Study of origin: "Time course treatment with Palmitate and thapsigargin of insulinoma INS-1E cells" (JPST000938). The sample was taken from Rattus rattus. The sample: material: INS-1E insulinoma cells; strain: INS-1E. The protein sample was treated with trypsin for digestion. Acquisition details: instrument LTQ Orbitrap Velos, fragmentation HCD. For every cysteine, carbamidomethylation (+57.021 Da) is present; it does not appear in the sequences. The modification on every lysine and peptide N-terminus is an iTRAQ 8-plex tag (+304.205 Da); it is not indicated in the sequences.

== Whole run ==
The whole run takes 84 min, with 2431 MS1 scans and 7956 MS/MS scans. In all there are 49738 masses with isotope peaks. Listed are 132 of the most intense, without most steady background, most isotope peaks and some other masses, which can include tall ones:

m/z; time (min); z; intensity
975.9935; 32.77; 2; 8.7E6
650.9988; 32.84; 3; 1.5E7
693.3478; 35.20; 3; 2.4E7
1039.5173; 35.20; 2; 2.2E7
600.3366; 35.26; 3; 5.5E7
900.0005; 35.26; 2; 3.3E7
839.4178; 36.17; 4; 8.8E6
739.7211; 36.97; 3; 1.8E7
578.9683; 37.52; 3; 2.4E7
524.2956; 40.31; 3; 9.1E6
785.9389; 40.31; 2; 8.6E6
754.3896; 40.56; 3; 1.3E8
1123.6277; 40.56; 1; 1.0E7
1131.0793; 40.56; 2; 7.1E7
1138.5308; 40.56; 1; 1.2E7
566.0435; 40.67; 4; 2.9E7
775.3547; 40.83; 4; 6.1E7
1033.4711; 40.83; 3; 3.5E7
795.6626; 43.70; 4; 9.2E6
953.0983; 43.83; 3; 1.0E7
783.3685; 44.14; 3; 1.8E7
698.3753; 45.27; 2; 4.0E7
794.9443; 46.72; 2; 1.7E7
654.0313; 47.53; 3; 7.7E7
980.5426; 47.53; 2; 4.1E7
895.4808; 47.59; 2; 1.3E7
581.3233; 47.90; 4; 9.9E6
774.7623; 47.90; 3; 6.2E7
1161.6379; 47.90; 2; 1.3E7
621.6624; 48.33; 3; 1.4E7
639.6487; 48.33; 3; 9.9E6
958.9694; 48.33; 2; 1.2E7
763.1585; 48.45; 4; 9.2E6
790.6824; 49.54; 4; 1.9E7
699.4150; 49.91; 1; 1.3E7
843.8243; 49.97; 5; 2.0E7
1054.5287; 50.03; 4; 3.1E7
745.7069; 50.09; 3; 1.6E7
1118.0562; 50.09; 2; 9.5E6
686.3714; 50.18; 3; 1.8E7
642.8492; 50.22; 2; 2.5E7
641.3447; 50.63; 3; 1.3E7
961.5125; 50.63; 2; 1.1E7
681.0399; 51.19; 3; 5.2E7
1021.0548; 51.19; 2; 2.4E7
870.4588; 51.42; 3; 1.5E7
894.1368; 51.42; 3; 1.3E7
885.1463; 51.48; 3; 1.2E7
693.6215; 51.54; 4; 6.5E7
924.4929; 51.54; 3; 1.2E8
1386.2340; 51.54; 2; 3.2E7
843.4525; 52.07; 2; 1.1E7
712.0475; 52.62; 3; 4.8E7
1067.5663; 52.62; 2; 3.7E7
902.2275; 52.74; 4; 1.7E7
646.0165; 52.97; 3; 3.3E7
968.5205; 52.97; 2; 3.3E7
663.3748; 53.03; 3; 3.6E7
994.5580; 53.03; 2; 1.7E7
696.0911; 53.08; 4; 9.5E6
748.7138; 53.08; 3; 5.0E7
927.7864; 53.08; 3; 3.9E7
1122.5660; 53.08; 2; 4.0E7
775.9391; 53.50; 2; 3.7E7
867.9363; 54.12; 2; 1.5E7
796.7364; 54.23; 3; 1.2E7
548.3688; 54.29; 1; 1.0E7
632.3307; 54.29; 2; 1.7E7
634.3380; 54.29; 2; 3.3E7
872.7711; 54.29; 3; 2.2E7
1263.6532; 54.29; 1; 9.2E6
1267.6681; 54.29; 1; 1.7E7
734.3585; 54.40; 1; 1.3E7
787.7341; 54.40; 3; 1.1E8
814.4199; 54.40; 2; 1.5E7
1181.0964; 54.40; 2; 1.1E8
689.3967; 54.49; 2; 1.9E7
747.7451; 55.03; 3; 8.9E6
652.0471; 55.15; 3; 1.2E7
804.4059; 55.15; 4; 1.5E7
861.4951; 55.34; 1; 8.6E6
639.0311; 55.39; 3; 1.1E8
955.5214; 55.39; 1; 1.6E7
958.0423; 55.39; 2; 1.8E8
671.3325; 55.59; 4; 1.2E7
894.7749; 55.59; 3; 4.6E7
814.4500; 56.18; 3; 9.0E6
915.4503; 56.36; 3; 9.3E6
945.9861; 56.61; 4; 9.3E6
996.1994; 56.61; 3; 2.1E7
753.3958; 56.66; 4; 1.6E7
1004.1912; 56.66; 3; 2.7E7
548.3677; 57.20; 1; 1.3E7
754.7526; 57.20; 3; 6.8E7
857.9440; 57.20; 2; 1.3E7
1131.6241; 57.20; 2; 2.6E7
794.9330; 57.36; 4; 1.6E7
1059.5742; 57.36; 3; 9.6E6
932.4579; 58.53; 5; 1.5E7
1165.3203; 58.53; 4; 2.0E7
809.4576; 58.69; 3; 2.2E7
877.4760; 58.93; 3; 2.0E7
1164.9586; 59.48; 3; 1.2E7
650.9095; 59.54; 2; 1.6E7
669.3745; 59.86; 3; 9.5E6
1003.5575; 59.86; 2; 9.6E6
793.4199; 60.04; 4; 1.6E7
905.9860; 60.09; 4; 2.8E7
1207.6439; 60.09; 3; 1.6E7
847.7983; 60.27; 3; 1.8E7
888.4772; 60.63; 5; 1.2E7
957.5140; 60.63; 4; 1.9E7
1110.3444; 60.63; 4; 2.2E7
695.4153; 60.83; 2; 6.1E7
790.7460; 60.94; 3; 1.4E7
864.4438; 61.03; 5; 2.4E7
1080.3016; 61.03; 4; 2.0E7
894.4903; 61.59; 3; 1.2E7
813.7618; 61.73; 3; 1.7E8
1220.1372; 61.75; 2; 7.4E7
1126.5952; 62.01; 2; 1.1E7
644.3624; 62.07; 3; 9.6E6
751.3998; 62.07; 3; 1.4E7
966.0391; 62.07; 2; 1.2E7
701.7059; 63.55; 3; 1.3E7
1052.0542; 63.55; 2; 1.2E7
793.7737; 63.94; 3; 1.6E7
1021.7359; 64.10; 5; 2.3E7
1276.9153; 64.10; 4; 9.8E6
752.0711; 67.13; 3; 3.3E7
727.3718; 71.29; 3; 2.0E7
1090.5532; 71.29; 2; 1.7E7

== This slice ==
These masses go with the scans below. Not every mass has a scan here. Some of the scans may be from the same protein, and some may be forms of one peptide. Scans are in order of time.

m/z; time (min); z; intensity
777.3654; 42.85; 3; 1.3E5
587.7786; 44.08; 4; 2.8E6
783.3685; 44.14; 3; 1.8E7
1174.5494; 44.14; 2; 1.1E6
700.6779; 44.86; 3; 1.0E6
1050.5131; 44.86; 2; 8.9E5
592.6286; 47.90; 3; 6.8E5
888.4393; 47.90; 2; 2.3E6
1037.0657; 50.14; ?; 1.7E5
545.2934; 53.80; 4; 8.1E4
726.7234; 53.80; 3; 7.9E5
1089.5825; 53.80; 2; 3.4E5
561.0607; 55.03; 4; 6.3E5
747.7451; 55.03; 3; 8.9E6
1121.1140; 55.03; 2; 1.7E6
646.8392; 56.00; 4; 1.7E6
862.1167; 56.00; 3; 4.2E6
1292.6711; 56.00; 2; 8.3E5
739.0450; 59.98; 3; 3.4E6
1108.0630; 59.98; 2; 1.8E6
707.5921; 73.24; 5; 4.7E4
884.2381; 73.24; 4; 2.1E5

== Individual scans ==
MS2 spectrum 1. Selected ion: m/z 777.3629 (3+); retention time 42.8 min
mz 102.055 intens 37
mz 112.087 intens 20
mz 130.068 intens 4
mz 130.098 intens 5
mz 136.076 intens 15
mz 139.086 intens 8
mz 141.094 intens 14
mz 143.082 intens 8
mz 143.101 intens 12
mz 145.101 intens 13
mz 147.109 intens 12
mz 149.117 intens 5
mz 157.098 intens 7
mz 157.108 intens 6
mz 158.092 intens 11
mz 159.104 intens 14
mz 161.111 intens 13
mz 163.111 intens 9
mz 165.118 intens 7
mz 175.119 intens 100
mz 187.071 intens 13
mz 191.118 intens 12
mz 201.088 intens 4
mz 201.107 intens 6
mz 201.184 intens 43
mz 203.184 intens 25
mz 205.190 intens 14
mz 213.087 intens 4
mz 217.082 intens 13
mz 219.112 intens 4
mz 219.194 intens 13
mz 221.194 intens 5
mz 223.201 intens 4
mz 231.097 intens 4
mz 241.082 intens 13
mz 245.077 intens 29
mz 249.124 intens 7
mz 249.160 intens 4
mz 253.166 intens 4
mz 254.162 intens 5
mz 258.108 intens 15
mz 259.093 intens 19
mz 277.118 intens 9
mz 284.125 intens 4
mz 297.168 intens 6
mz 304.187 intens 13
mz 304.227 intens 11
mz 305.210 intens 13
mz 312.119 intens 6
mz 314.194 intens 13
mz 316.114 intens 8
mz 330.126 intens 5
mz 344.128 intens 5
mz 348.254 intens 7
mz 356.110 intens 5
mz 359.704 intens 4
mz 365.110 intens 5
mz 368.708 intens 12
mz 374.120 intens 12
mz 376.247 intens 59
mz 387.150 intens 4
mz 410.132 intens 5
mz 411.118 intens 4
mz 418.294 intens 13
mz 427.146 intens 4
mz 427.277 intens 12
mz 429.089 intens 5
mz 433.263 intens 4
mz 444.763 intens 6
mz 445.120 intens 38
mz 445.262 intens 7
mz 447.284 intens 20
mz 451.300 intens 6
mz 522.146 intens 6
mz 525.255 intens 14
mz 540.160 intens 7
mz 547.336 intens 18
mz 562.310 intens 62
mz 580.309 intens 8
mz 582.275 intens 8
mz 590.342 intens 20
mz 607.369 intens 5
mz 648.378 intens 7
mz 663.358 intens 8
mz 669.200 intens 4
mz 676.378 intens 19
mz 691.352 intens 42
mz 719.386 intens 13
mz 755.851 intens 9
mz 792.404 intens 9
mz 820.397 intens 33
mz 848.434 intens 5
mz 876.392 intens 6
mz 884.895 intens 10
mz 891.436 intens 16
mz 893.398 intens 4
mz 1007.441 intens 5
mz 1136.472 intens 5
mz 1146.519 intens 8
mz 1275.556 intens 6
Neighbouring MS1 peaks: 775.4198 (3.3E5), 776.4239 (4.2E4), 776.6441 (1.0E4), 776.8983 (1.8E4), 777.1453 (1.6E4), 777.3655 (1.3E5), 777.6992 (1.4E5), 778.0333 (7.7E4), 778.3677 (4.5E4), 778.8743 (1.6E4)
Sequence: AADEEAFED(-h2o)NSEEYIRR
Assignment confidence: low, 45%
Other candidates: AADEEAFEDNS(-h2o)EEYIRR (very low, 35%); AADEEAFEDNSE(-h2o)EYIRR (very low, 5%)
Source protein: Exportin-2 (Cse1l, A0ABK0L107, Rattus norvegicus)
Matched peaks (top candidate): [(175.119, "y1"), (607.369, "y4"), (304.187, "y4^2+"), (368.708, "y5^2+"), (582.275, "y9^2+"), (755.851, "y12^2+"), (884.895, "y14^2+"), (376.247, "b1"), (447.284, "b2"), (562.310, "b3"), (691.352, "b4"), (820.397, "b5"), (891.436, "b6"), (157.108, "y1-H2O"), (158.092, "y1-NH3"), (314.194, "y2-NH3"), (427.277, "y3-NH3"), (590.342, "y4-NH3"), (719.386, "y5-NH3"), (359.704, "y5-H2O^2+"), (848.434, "y6-NH3"), (525.255, "y8-NH3^2+"), (1146.519, "y9-NH3"), (1275.556, "y10-NH3"), (348.254, "a1"), (663.358, "a4"), (792.404, "a5"), (187.071, "int AD"), (191.118, "int AF-CO"), (201.088, "int EA"), (217.082, "int SE"), (219.112, "int AF"), (231.097, "int EE-CO"), (241.082, "int EE-H2O"), (245.077, "int DE"), (249.124, "int FE-CO"), (259.093, "int EE"), (277.118, "int FE"), (312.119, "int EEA-H2O"), (316.114, "int ADE"), (330.126, "int EEA"), (356.110, "int DEE-H2O"), (374.120, "int DEE"), (433.263, "int YIR"), (102.055, "Imm-E"), (112.087, "Imm-R-NH3"), (136.076, "Imm-Y"), (305.210, "cleaved tag")]

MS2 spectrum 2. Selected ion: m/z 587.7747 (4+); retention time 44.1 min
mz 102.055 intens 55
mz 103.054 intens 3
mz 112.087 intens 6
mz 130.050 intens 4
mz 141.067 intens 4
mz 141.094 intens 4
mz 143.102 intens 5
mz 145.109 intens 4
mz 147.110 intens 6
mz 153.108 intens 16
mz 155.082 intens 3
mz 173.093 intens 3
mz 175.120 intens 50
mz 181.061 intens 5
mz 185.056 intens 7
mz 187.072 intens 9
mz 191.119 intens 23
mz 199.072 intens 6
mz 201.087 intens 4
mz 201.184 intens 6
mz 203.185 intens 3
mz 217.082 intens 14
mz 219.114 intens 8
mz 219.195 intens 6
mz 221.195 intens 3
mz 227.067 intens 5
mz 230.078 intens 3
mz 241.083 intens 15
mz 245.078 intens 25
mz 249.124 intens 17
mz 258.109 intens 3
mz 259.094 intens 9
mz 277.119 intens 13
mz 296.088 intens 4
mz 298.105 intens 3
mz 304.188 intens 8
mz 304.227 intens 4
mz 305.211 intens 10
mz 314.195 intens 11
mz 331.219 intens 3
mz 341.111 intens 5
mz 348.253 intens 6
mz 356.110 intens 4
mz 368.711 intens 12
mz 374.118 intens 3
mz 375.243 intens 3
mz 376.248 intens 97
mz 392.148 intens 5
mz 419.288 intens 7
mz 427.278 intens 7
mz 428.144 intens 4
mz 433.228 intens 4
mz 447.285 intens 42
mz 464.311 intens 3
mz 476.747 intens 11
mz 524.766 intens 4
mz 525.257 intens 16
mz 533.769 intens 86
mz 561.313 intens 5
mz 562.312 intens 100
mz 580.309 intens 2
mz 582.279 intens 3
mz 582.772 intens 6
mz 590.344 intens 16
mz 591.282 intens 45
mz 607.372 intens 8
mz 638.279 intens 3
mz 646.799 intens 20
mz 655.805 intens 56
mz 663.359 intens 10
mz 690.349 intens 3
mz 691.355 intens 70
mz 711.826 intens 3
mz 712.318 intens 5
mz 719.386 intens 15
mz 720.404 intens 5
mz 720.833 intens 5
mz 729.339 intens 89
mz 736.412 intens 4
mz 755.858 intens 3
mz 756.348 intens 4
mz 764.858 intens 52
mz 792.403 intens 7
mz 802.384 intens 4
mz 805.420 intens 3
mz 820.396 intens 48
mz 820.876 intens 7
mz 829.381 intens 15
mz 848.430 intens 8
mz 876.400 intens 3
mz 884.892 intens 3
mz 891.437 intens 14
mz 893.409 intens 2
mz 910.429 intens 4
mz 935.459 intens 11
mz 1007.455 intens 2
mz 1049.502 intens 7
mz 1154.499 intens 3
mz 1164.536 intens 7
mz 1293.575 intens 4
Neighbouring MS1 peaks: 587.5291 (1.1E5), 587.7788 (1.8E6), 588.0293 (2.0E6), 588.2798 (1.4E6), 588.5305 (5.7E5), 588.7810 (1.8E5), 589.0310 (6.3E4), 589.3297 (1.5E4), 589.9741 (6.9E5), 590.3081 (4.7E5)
Sequence: AADEEAFEDNSEEYIRR
Assignment confidence: high, 90%
Other candidates: nothing close
Source protein: Exportin-2 (Cse1l, A0ABK0L107, Rattus norvegicus)
Matched peaks: [(175.120, "y1"), (331.219, "y2"), (607.372, "y4"), (304.188, "y4^2+"), (736.412, "y5"), (368.711, "y5^2+"), (433.228, "y6^2+"), (476.747, "y7^2+"), (533.769, "y8^2+"), (591.282, "y9^2+"), (655.805, "y10^2+"), (729.339, "y11^2+"), (764.858, "y12^2+"), (829.381, "y13^2+"), (376.248, "b1"), (447.285, "b2"), (562.312, "b3"), (691.355, "b4"), (820.396, "b5"), (891.437, "b6"), (314.195, "y2-NH3"), (427.278, "y3-NH3"), (590.344, "y4-NH3"), (719.386, "y5-NH3"), (848.430, "y6-NH3"), (935.459, "y7-NH3"), (1049.502, "y8-NH3"), (524.766, "y8-H2O^2+"), (525.257, "y8-NH3^2+"), (1164.536, "y9-NH3"), (582.279, "y9-H2O^2+"), (582.772, "y9-NH3^2+"), (1293.575, "y10-NH3"), (646.799, "y10-H2O^2+"), (720.833, "y11-NH3^2+"), (755.858, "y12-H2O^2+"), (756.348, "y12-NH3^2+"), (820.876, "y13-NH3^2+"), (884.892, "y14-H2O^2+"), (802.384, "b5-H2O"), (348.253, "a1"), (419.288, "a2"), (663.359, "a4"), (792.403, "a5"), (173.093, "int EA-CO"), (187.072, "int AD"), (191.119, "int AF-CO"), (199.072, "int SE-H2O"), (201.087, "int EA"), (217.082, "int SE"), (219.114, "int AF"), (227.067, "int DE-H2O"), (230.078, "int DN"), (241.083, "int EE-H2O"), (245.078, "int DE"), (249.124, "int FE-CO"), (259.094, "int EE"), (277.119, "int FE"), (356.110, "int DEE-H2O"), (374.118, "int DEE"), (392.148, "int FED"), (102.055, "Imm-E"), (112.087, "Imm-R-NH3"), (305.211, "cleaved tag")]

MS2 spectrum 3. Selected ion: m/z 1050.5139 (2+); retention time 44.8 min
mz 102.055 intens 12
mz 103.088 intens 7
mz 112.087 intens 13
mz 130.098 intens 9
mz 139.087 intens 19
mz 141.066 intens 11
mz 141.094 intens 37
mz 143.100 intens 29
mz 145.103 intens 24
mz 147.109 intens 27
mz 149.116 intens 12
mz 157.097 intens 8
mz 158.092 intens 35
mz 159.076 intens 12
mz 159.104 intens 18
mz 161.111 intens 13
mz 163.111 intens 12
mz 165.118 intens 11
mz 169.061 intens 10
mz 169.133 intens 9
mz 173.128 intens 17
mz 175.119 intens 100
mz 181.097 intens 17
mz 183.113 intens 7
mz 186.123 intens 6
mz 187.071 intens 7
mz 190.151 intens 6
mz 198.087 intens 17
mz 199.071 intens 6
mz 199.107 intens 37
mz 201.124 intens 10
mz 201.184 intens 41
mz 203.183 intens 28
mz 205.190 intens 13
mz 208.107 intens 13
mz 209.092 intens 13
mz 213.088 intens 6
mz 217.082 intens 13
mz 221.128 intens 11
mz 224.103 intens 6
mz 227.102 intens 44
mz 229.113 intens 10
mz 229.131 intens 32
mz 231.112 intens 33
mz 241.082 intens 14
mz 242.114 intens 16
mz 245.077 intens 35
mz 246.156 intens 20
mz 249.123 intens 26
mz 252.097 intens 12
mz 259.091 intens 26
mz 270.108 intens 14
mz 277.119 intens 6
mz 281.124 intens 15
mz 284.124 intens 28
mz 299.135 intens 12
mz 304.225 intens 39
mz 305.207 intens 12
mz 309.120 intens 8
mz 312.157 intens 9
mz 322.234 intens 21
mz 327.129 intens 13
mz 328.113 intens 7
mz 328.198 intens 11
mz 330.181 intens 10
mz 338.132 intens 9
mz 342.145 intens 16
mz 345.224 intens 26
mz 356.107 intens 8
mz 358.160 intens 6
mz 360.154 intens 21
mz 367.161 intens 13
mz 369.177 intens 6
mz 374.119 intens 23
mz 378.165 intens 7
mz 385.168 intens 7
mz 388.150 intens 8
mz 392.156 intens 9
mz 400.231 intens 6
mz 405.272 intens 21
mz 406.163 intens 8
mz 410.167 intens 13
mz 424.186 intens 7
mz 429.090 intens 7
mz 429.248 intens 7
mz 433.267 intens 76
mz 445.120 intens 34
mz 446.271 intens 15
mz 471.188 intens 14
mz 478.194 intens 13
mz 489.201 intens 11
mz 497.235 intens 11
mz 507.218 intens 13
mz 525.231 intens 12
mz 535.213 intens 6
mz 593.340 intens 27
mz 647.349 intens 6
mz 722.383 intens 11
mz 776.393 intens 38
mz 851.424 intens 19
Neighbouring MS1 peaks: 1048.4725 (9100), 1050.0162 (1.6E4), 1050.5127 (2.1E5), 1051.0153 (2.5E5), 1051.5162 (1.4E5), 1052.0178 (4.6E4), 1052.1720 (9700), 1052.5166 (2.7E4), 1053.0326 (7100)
Sequence: QPEGTGM(ox)IDEEFTVAR
Assignment confidence: very high, 99%
Other candidates: nothing close
Source protein: Kinesin-1 heavy chain (Kif5b, Q2PQA9, Rattus norvegicus)
Matched peaks: [(175.119, "y1"), (246.156, "y2"), (345.224, "y3"), (446.271, "y4"), (593.340, "y5"), (722.383, "y6"), (851.424, "y7"), (433.267, "b1"), (158.092, "y1-NH3"), (229.131, "y2-NH3"), (328.198, "y3-NH3"), (429.248, "y4-NH3"), (405.272, "a1"), (284.124, "int PEG"), (356.107, "int DEE-H2O"), (358.160, "int IDE"), (360.154, "int EFT-H2O"), (374.119, "int DEE"), (378.165, "int EFT"), (385.168, "int PEGT"), (388.150, "int EEF-H2O"), (406.163, "int EEF"), (102.055, "Imm-E"), (112.087, "Imm-R-NH3"), (305.207, "cleaved tag")]

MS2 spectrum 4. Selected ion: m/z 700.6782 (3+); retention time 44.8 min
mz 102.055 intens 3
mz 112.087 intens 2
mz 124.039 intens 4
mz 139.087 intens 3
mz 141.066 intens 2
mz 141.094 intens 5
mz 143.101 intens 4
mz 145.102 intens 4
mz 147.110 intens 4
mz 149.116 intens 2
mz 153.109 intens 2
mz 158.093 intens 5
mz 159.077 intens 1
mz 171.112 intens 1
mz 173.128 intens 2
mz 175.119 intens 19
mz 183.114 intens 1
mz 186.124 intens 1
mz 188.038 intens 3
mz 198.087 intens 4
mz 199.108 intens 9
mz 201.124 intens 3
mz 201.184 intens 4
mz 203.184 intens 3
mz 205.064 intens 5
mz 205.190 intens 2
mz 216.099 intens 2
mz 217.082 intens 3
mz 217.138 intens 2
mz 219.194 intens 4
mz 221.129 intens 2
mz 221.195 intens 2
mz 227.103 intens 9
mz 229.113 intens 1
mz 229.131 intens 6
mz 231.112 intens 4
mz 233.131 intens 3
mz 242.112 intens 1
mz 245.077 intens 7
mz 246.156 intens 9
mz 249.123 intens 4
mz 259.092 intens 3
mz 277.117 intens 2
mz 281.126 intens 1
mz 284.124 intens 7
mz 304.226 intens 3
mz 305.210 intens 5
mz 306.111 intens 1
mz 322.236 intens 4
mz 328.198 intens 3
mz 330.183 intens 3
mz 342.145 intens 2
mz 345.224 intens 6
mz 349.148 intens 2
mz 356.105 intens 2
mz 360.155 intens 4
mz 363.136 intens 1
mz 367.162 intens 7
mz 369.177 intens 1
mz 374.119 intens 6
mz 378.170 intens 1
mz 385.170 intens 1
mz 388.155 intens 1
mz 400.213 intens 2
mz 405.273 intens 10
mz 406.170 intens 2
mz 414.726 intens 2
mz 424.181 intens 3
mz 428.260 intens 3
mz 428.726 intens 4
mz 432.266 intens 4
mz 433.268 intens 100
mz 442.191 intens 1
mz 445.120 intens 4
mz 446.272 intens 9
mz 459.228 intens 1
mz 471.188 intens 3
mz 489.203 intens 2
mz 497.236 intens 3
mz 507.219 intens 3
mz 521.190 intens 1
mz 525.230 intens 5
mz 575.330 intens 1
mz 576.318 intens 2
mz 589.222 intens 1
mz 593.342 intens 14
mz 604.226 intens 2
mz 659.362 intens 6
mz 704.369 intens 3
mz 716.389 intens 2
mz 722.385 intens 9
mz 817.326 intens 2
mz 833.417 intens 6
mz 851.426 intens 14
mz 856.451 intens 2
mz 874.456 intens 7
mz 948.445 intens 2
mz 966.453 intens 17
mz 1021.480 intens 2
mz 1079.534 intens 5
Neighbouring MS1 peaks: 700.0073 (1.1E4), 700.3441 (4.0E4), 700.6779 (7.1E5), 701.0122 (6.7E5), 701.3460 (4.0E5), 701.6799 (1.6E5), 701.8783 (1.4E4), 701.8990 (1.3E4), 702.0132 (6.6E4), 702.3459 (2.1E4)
The same neutral mass as scan 3, in a different charge state and at about the same time. The peaks in common include that scan's b1, y1, y2, y3, y4, y5, y6 and y7.
Sequence: QPEGTGM(ox)IDEEFTVAR
Assignment confidence: very high, 99%
Other candidates: nothing close
Source protein: Kinesin-1 heavy chain (Kif5b, Q2PQA9, Rattus norvegicus)
Matched peaks: [(175.119, "y1"), (246.156, "y2"), (345.224, "y3"), (446.272, "y4"), (593.342, "y5"), (722.385, "y6"), (851.426, "y7"), (966.453, "y8"), (1079.534, "y9"), (433.268, "b1"), (659.362, "b3"), (716.389, "b4"), (874.456, "b6"), (158.093, "y1-NH3"), (229.131, "y2-NH3"), (328.198, "y3-NH3"), (428.260, "y4-H2O"), (575.330, "y5-H2O"), (576.318, "y5-NH3"), (704.369, "y6-H2O"), (833.417, "y7-H2O"), (948.445, "y8-H2O"), (856.451, "b6-H2O"), (405.273, "a1"), (141.066, "int GT-H2O"), (159.077, "int GT"), (171.112, "int VA"), (173.128, "int TV-CO"), (183.114, "int TV-H2O"), (198.087, "int GTG-H2O"), (199.108, "int PE-CO"), (201.124, "int TV"), (205.064, "int GM(ox)"), (216.099, "int GTG"), (217.082, "int DE-CO"), (221.129, "int FT-CO"), (227.103, "int PE"), (231.112, "int FT-H2O"), (245.077, "int DE"), (249.123, "int FT"), (259.092, "int EE"), (277.117, "int EF"), (284.124, "int PEG"), (306.111, "int TGM(ox)"), (356.105, "int DEE-H2O"), (360.155, "int EFT-H2O"), (363.136, "int GTGM(ox)"), (374.119, "int DEE"), (378.170, "int EFT"), (385.170, "int PEGT"), (442.191, "int PEGTG"), (521.190, "int DEEF"), (589.222, "int PEGTGM(ox)"), (102.055, "Imm-E"), (112.087, "Imm-R-NH3"), (305.210, "cleaved tag")]

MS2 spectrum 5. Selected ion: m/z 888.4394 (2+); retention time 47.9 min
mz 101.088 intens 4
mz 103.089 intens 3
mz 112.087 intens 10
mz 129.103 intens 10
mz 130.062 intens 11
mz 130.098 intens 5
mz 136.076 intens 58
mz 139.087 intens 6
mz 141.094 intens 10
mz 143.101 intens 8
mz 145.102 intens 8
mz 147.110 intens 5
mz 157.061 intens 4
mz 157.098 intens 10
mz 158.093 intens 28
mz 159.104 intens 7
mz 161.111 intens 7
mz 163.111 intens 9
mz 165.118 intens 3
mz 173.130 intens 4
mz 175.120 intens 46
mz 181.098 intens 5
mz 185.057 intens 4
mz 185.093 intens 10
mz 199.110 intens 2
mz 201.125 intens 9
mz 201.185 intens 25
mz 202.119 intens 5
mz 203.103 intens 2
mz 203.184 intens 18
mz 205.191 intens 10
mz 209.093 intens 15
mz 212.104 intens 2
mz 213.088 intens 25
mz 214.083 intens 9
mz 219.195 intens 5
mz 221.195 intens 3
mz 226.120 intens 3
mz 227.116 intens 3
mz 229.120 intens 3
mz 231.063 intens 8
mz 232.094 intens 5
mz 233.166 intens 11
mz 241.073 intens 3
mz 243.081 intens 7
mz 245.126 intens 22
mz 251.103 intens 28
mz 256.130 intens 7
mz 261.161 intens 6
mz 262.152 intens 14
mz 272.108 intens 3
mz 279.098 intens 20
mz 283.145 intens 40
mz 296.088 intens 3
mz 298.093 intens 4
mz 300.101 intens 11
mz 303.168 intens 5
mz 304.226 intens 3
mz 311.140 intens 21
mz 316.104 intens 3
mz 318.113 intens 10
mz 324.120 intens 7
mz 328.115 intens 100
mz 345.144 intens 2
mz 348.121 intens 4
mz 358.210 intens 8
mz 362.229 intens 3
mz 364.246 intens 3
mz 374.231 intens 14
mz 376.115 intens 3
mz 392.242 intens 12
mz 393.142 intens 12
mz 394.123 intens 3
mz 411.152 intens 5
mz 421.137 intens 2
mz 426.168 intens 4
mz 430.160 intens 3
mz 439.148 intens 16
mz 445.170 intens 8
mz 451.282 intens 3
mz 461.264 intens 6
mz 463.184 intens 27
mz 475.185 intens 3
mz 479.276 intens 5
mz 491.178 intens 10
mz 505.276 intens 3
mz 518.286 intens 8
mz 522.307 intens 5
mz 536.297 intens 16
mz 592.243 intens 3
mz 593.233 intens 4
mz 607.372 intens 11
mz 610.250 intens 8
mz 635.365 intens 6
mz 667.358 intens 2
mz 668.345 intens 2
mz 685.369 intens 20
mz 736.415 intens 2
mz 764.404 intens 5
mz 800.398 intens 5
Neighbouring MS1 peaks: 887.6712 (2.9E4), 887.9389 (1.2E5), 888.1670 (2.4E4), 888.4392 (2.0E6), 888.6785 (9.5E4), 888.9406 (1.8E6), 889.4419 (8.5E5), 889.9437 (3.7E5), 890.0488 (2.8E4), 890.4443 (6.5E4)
Sequence: SSGVEPDDYFLSR
Assignment confidence: very high, 99%
Other candidates: nothing close
Source protein: Exo/endonuclease G (Exog, A0ABK0LY75, Rattus norvegicus)
Matched peaks: [(175.120, "y1"), (262.152, "y2"), (522.307, "y4"), (685.369, "y5"), (800.398, "y6"), (392.242, "b1"), (479.276, "b2"), (536.297, "b3"), (635.365, "b4"), (764.404, "b5"), (158.093, "y1-NH3"), (245.126, "y2-NH3"), (358.210, "y3-NH3"), (505.276, "y4-NH3"), (667.358, "y5-H2O"), (668.345, "y5-NH3"), (461.264, "b2-H2O"), (518.286, "b3-H2O"), (364.246, "a1"), (451.282, "a2"), (607.372, "a4"), (736.415, "a5"), (328.115, "int PDD"), (394.123, "int DDY"), (426.168, "int DYF"), (491.178, "int PDDY"), (112.087, "Imm-R-NH3"), (136.076, "Imm-Y")]

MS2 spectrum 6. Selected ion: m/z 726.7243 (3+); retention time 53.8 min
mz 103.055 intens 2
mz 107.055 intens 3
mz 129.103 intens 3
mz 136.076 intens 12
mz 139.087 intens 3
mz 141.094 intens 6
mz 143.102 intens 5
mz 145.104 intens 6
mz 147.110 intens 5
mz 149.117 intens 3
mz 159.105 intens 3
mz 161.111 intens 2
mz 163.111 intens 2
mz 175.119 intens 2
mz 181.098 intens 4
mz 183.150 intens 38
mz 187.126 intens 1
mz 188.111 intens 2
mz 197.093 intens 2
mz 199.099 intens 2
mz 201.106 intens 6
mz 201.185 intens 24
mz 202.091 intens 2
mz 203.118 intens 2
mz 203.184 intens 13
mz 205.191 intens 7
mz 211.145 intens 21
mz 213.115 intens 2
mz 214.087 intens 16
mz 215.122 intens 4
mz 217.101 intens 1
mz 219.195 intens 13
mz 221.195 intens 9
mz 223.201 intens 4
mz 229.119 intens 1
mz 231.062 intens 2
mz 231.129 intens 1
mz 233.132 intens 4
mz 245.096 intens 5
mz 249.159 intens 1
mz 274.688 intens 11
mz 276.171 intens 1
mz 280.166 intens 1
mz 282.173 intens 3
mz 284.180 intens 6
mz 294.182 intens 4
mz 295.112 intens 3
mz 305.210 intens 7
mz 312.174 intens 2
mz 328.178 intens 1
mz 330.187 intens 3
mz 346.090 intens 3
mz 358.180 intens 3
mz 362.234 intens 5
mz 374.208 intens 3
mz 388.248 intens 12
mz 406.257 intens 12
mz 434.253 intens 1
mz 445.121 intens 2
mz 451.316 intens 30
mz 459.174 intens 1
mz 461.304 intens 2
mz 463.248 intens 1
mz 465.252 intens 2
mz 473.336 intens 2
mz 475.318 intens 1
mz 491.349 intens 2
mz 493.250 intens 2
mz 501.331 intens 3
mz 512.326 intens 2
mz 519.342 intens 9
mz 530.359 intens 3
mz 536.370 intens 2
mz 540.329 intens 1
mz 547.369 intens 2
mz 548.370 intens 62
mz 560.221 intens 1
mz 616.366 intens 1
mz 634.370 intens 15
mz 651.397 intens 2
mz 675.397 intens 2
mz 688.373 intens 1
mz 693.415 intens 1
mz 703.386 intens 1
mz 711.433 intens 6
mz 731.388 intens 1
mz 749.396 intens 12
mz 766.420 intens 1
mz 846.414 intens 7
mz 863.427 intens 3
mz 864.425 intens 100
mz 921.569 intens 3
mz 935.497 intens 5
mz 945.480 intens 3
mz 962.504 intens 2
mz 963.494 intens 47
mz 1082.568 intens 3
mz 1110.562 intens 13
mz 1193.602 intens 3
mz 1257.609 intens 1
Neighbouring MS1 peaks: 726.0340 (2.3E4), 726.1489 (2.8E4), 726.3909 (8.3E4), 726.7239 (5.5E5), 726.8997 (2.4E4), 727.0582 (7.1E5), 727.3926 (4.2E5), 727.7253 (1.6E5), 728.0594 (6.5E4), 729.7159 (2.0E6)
Sequence: TLDDDVFM(ox)PLYPK
Assignment confidence: very high, 99%
Other candidates: nothing close
Source protein: PAX3 and PAX7 binding protein 1 (Paxbp1, D4A8C8, Rattus norvegicus)
Matched peaks: [(451.316, "y1"), (548.370, "y2"), (274.688, "y2^2+"), (711.433, "y3"), (921.569, "y5"), (406.257, "b1"), (519.342, "b2"), (634.370, "b3"), (749.396, "b4"), (864.425, "b5"), (963.494, "b6"), (1110.562, "b7"), (1257.609, "b8"), (530.359, "y2-H2O"), (693.415, "y3-H2O"), (501.331, "b2-H2O"), (616.366, "b3-H2O"), (731.388, "b4-H2O"), (846.414, "b5-H2O"), (945.480, "b6-H2O"), (1193.602, "b8-CH4SO"), (491.349, "a2"), (935.497, "a6"), (1082.568, "a7"), (183.150, "int PL-CO"), (211.145, "int PL"), (217.101, "int M(ox)P-CO"), (229.119, "int LD"), (231.062, "int DD"), (245.096, "int M(ox)P"), (295.112, "int FM(ox)"), (346.090, "int DDD"), (358.180, "int M(ox)PL"), (374.208, "int PLY"), (459.174, "int LDDD"), (136.076, "Imm-Y"), (305.210, "cleaved tag")]

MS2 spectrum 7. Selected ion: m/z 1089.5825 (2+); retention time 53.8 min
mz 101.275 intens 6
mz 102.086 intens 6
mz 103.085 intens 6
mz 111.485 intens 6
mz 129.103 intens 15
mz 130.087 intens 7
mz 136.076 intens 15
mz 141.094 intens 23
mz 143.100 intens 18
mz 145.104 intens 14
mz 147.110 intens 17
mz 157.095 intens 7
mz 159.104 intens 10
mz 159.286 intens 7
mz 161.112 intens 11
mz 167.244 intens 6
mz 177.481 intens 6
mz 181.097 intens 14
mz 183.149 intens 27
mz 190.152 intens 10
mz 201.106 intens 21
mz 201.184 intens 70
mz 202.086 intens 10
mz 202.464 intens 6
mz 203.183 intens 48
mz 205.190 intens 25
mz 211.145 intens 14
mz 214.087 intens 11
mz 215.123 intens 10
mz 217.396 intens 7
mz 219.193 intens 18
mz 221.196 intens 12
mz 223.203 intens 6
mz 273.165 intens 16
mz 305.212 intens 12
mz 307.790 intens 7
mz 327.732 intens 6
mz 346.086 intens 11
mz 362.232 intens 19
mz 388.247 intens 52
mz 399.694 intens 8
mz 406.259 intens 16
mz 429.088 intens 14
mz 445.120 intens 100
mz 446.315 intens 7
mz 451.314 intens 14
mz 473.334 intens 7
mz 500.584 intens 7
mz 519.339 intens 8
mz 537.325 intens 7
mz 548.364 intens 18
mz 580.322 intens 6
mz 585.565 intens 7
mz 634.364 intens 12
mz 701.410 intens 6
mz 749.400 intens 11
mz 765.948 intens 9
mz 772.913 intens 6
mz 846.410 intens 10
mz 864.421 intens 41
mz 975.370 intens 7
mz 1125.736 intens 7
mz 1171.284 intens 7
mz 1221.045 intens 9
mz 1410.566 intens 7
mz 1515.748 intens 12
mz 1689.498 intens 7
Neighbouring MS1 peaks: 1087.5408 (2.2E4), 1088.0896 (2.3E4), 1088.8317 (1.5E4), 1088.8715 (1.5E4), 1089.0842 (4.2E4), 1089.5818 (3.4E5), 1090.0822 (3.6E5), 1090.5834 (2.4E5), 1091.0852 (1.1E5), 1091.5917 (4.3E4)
Same neutral mass as scan 6, in a different charge state and at about the same time. Recurring here: scan 6's b1, b2, b3, b4, b5, y1 and y2.
Sequence: TLDDDVFM(ox)PLYPK
Assignment confidence: very high, 99%
Other candidates: nothing close
Source protein: PAX3 and PAX7 binding protein 1 (Paxbp1, D4A8C8, Rattus norvegicus)
Matched peaks: [(451.314, "y1"), (548.364, "y2"), (406.259, "b1"), (519.339, "b2"), (634.364, "b3"), (749.400, "b4"), (864.421, "b5"), (846.410, "b5-H2O"), (136.076, "Imm-Y"), (305.212, "cleaved tag")]

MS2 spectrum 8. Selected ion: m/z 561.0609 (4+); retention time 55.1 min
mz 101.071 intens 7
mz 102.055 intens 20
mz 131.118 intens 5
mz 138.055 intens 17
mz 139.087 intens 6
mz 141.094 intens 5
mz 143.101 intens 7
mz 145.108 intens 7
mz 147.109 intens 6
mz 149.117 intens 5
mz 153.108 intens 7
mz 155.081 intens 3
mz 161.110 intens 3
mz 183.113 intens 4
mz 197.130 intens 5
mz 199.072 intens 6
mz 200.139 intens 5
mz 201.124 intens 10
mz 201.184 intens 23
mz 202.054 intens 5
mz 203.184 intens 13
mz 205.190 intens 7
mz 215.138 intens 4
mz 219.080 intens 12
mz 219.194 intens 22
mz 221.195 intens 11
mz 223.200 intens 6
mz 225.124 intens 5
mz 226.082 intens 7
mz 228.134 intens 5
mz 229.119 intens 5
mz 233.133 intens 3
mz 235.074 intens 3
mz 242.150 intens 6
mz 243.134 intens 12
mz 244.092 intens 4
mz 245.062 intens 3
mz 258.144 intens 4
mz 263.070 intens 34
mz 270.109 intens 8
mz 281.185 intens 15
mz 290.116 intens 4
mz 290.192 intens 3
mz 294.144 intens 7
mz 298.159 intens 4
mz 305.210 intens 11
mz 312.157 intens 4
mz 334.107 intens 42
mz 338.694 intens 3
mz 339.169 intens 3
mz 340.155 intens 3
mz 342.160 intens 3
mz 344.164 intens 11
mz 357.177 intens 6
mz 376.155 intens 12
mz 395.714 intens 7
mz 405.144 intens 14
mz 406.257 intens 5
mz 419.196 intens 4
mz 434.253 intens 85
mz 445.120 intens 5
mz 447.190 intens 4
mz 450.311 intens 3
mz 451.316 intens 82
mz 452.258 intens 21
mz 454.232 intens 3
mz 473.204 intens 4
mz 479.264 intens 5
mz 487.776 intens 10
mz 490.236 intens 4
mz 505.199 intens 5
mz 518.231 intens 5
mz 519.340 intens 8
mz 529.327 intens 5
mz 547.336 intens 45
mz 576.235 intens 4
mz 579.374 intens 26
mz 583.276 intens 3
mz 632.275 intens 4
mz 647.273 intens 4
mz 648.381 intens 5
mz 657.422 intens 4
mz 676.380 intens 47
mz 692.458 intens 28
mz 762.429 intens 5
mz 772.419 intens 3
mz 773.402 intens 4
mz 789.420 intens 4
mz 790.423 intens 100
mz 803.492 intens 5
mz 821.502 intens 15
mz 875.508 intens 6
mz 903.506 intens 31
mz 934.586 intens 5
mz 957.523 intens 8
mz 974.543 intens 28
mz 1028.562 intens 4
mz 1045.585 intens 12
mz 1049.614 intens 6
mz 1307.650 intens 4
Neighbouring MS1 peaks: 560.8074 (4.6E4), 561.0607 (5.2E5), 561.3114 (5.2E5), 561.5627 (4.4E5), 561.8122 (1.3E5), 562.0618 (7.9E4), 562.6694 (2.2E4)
Sequence: ELENLAAM(ox)DLELQK
Assignment confidence: very high, 99%
Other candidates: nothing close
Source protein: Secretogranin-1 (Chgb, O35314, Rattus norvegicus)
Matched peaks: [(451.316, "y1"), (579.374, "y2"), (290.192, "y2^2+"), (692.458, "y3"), (821.502, "y4"), (934.586, "y5"), (1049.614, "y6"), (434.253, "b1"), (547.336, "b2"), (676.380, "b3"), (790.423, "b4"), (903.506, "b5"), (974.543, "b6"), (1045.585, "b7"), (1307.650, "b9"), (803.492, "y4-H2O"), (529.327, "b2-H2O"), (772.419, "b4-H2O"), (773.402, "b4-NH3"), (957.523, "b6-NH3"), (1028.562, "b7-NH3"), (406.257, "a1"), (519.340, "a2"), (648.381, "a3"), (762.429, "a4"), (875.508, "a5"), (200.139, "int NL-CO"), (201.124, "int DL-CO"), (215.138, "int LE-CO"), (219.080, "int AM(ox)"), (225.124, "int LE-H2O"), (226.082, "int EN-H2O"), (228.134, "int NL"), (229.119, "int DL"), (235.074, "int M(ox)D-CO"), (242.150, "int LQ"), (243.134, "int LE"), (244.092, "int EN"), (263.070, "int M(ox)D"), (290.116, "int AAM(ox)"), (334.107, "int AM(ox)D"), (339.169, "int LEN-H2O"), (357.177, "int LEN"), (376.155, "int M(ox)DL"), (405.144, "int AAM(ox)D"), (447.190, "int AM(ox)DL"), (505.199, "int M(ox)DLE"), (101.071, "Imm-Q"), (102.055, "Imm-E"), (305.210, "cleaved tag")]

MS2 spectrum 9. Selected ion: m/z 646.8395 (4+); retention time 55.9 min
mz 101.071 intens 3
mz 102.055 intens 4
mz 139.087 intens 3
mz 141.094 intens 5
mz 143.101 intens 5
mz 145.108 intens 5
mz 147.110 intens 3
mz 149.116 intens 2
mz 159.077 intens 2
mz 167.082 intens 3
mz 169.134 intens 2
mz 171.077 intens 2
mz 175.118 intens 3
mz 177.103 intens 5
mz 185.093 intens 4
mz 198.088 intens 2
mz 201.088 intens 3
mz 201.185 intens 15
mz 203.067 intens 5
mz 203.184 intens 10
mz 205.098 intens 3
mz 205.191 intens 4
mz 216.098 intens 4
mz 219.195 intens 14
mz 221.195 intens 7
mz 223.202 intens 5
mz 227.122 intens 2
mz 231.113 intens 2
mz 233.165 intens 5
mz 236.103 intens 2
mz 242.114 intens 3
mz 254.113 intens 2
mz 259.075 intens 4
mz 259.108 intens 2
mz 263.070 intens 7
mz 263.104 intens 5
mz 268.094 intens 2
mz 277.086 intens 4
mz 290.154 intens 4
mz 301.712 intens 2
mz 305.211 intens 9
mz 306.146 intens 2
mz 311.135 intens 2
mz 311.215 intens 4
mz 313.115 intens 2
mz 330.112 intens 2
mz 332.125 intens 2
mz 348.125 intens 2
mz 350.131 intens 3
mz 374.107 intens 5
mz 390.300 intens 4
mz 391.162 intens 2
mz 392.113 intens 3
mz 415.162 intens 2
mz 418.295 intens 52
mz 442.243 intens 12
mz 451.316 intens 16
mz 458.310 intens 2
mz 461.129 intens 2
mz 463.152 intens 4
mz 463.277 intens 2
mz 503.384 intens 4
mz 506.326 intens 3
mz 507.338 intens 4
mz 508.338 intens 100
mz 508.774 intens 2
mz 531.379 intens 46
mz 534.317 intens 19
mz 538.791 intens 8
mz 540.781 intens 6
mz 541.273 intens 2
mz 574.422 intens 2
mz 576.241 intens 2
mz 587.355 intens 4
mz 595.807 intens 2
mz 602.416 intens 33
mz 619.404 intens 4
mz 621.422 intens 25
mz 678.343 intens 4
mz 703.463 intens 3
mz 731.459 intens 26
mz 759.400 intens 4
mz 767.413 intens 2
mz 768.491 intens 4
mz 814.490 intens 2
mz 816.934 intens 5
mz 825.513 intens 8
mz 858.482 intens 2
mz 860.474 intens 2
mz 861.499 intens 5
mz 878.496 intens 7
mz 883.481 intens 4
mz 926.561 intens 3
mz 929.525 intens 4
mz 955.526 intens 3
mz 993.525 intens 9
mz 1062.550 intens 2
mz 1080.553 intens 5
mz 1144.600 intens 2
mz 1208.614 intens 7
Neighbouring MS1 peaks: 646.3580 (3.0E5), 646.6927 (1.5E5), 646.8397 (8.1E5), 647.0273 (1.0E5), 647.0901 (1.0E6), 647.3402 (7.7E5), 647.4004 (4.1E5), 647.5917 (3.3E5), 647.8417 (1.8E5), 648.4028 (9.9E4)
Sequence: LLAEM(ox)DSQFDSTTGFLGK
Assignment confidence: very high, 99%
Other candidates: nothing close
Source protein: BET1 homolog (Bet1, Q62896, Rattus norvegicus)
Matched peaks: [(451.316, "y1"), (508.338, "y2"), (621.422, "y3"), (311.215, "y3^2+"), (768.491, "y4"), (825.513, "y5"), (926.561, "y6"), (418.295, "b1"), (531.379, "b2"), (602.416, "b3"), (731.459, "b4"), (878.496, "b5"), (993.525, "b6"), (1080.553, "b7"), (1208.614, "b8"), (814.490, "b5-CH4SO"), (929.525, "b6-CH4SO"), (1062.550, "b7-H2O"), (1144.600, "b8-CH4SO"), (390.300, "a1"), (503.384, "a2"), (574.422, "a3"), (703.463, "a4"), (159.077, "int TG"), (177.103, "int GF-CO"), (198.088, "int SQ-H2O"), (201.088, "int AE"), (203.067, "int DS"), (205.098, "int GF"), (216.098, "int SQ"), (259.075, "int EM(ox)-H2O"), (263.070, "int M(ox)D"), (263.104, "int FD"), (277.086, "int EM(ox)"), (306.146, "int TGF"), (330.112, "int AEM(ox)-H2O"), (332.125, "int FDS-H2O"), (348.125, "int AEM(ox)"), (350.131, "int FDS"), (374.107, "int EM(ox)D-H2O"), (391.162, "int QFD"), (392.113, "int EM(ox)D"), (463.152, "int AEM(ox)D"), (101.071, "Imm-Q"), (102.055, "Imm-E"), (305.211, "cleaved tag")]

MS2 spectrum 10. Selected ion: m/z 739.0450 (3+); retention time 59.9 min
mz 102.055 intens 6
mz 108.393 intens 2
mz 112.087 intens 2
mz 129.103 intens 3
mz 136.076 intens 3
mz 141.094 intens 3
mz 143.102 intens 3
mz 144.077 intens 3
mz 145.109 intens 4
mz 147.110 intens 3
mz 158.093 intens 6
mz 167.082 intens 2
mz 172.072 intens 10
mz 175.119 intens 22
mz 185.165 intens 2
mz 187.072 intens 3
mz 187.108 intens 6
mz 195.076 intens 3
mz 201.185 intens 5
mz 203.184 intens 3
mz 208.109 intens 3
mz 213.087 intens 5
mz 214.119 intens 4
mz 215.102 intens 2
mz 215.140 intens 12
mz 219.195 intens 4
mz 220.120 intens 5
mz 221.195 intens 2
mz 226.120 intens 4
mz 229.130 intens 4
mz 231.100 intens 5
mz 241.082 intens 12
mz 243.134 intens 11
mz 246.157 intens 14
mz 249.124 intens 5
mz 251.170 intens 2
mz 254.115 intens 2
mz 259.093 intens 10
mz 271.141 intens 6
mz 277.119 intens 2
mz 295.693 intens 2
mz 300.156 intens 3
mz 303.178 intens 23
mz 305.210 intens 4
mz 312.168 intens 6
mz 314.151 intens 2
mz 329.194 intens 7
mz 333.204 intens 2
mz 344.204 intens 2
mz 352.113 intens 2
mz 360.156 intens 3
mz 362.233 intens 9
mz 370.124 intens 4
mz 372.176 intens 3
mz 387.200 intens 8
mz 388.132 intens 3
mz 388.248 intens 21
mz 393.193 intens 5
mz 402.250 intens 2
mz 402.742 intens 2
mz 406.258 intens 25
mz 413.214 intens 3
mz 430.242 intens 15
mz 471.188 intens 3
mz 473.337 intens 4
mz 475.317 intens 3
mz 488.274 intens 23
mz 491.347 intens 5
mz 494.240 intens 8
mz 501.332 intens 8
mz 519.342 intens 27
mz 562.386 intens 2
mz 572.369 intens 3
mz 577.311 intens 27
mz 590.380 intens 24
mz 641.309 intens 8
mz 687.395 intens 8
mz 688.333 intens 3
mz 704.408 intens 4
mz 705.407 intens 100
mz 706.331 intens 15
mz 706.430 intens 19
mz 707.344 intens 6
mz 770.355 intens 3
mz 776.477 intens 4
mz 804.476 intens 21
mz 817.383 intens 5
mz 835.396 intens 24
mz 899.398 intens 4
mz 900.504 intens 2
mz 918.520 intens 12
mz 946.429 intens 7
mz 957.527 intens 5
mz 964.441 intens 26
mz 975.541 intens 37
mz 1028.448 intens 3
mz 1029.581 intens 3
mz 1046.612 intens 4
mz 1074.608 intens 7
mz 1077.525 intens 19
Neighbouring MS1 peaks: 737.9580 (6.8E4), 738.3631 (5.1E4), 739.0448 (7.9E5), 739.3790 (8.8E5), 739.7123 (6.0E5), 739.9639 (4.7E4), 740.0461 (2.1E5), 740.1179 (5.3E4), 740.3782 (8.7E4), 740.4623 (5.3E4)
Sequence: TLADVNGVIEEEFTM(ox)AR
Assignment confidence: very high, 99%
Other candidates: nothing close
Source protein: Kinesin heavy chain isoform 5C (Kif5c, P56536, Rattus norvegicus)
Matched peaks: [(175.119, "y1"), (246.157, "y2"), (393.193, "y3"), (494.240, "y4"), (641.309, "y5"), (770.355, "y6"), (899.398, "y7"), (1028.448, "y8"), (706.331, "y12^2+"), (406.258, "b1"), (519.342, "b2"), (590.380, "b3"), (705.407, "b4"), (804.476, "b5"), (918.520, "b6"), (975.541, "b7"), (1074.608, "b8"), (158.093, "y1-NH3"), (229.130, "y2-NH3"), (329.194, "y3-CH4SO"), (430.242, "y4-CH4SO"), (577.311, "y5-CH4SO"), (835.396, "y7-CH4SO"), (964.441, "y8-CH4SO"), (1077.525, "y9-CH4SO"), (501.332, "b2-H2O"), (572.369, "b3-H2O"), (687.395, "b4-H2O"), (900.504, "b6-H2O"), (957.527, "b7-H2O"), (491.347, "a2"), (562.386, "a3"), (776.477, "a5"), (1046.612, "a8"), (144.077, "int NG-CO"), (172.072, "int NG"), (187.072, "int AD"), (187.108, "int DV-CO"), (214.119, "int VN"), (215.102, "int DV"), (215.140, "int IE-CO"), (231.100, "int EE-CO"), (241.082, "int EE-H2O"), (243.134, "int IE"), (249.124, "int FT"), (259.093, "int EE"), (271.141, "int VNG"), (277.119, "int EF"), (300.156, "int LAD"), (370.124, "int EEE-H2O"), (372.176, "int IEE"), (388.132, "int EEE"), (102.055, "Imm-E"), (112.087, "Imm-R-NH3"), (305.210, "cleaved tag")]

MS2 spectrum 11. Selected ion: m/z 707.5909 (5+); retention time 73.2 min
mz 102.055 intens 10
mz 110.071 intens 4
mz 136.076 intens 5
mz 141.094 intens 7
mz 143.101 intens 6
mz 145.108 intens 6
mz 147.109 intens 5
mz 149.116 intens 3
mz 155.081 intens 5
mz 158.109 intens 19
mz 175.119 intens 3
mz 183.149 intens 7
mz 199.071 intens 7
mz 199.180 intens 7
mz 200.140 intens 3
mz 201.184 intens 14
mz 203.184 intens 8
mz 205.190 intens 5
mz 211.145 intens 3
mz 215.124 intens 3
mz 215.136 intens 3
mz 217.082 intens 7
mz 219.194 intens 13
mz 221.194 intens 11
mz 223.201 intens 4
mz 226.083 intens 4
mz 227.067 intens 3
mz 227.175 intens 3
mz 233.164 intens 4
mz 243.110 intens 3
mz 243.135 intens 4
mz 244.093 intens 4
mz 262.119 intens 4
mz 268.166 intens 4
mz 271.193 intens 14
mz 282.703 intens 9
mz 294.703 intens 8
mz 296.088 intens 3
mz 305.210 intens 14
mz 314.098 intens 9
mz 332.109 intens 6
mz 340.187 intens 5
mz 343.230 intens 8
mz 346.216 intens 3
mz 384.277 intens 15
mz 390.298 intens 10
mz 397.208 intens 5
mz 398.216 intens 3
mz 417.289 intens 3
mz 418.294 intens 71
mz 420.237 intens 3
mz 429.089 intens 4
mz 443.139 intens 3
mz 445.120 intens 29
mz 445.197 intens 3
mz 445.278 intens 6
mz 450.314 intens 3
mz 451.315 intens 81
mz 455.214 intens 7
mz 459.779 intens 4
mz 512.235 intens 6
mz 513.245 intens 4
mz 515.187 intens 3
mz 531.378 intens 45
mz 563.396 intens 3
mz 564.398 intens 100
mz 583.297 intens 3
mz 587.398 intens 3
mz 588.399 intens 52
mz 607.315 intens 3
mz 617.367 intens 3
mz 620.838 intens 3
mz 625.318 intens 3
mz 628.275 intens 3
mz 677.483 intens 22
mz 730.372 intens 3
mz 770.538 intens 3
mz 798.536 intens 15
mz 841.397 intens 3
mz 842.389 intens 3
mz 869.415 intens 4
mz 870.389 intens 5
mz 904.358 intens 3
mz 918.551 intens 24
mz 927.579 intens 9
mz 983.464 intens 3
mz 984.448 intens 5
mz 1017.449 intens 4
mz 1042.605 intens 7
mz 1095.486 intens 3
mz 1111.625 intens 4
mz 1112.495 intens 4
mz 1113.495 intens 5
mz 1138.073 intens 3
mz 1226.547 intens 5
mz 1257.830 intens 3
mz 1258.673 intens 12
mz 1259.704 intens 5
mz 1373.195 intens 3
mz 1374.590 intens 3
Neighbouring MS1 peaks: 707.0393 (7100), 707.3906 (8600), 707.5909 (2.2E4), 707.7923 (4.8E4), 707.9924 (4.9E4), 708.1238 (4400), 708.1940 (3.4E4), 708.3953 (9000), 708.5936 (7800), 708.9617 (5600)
Sequence: IIGPLEDSELFNQDDFHLLENIILK
Assignment confidence: high, 90%
Other candidates: nothing close
Source protein: UDP-glucose:glycoprotein glucosyltransferase 1 (Uggt1, Q9JLA3, Rattus norvegicus)
Matched peaks: [(451.315, "y1"), (564.398, "y2"), (282.703, "y2^2+"), (677.483, "y3"), (418.294, "b1"), (531.378, "b2"), (588.399, "b3"), (798.536, "b5"), (927.579, "b6"), (1042.605, "b7"), (1258.673, "b9"), (1111.625, "b8-H2O"), (390.298, "a1"), (770.538, "a5"), (155.081, "int GP"), (183.149, "int PL-CO"), (199.071, "int SE-H2O"), (199.180, "int LL-CO"), (211.145, "int PL"), (215.136, "int LE-CO"), (217.082, "int SE"), (227.175, "int LL"), (243.110, "int NQ"), (243.135, "int LE"), (244.093, "int QD"), (262.119, "int FN"), (268.166, "int IGP"), (314.098, "int EDS-H2O"), (332.109, "int EDS"), (340.187, "int PLE"), (397.208, "int GPLE"), (398.216, "int FHL"), (445.197, "int LEDS"), (455.214, "int PLED"), (513.245, "int DFHL"), (515.187, "int DDFH"), (102.055, "Imm-E"), (110.071, "Imm-H"), (305.210, "cleaved tag")]

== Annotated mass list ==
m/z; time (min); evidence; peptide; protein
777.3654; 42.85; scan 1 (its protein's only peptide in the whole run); AADEEAFED(-h2o)NSEEYIRR (site uncertain); Cse1l (rests on one peptide)
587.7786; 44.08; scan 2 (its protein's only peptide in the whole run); AADEEAFEDNSEEYIRR; Cse1l (rests on one peptide)
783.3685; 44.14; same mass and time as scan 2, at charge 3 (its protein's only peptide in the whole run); AADEEAFEDNSEEYIRR; Cse1l (rests on one peptide)
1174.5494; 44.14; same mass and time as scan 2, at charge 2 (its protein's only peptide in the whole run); AADEEAFEDNSEEYIRR; Cse1l (rests on one peptide)
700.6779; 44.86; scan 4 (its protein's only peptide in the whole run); QPEGTGM(ox)IDEEFTVAR; Kif5b (rests on one peptide)
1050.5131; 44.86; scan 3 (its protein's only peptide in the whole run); QPEGTGM(ox)IDEEFTVAR; Kif5b (rests on one peptide)
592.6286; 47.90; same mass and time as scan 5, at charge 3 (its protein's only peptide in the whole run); SSGVEPDDYFLSR; Exog (rests on one peptide)
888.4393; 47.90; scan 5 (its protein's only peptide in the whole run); SSGVEPDDYFLSR; Exog (rests on one peptide)
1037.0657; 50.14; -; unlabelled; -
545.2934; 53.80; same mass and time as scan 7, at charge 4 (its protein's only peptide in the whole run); TLDDDVFM(ox)PLYPK; Paxbp1 (rests on one peptide)
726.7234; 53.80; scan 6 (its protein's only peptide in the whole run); TLDDDVFM(ox)PLYPK; Paxbp1 (rests on one peptide)
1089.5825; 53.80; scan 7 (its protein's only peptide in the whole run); TLDDDVFM(ox)PLYPK; Paxbp1 (rests on one peptide)
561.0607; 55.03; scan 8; ELENLAAM(ox)DLELQK; Chgb
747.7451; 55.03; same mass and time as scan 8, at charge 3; ELENLAAM(ox)DLELQK; Chgb
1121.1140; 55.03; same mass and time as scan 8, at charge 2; ELENLAAM(ox)DLELQK; Chgb
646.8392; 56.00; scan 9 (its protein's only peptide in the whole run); LLAEM(ox)DSQFDSTTGFLGK; Bet1 (rests on one peptide)
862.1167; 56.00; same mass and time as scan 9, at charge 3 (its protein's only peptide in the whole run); LLAEM(ox)DSQFDSTTGFLGK; Bet1 (rests on one peptide)
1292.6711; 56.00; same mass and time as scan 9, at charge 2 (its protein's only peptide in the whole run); LLAEM(ox)DSQFDSTTGFLGK; Bet1 (rests on one peptide)
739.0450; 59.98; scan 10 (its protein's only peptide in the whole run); TLADVNGVIEEEFTM(ox)AR; Kif5c (rests on one peptide)
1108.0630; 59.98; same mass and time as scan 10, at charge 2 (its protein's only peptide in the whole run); TLADVNGVIEEEFTM(ox)AR; Kif5c (rests on one peptide)
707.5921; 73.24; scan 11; IIGPLEDSELFNQDDFHLLENIILK; Uggt1
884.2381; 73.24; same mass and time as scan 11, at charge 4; IIGPLEDSELFNQDDFHLLENIILK; Uggt1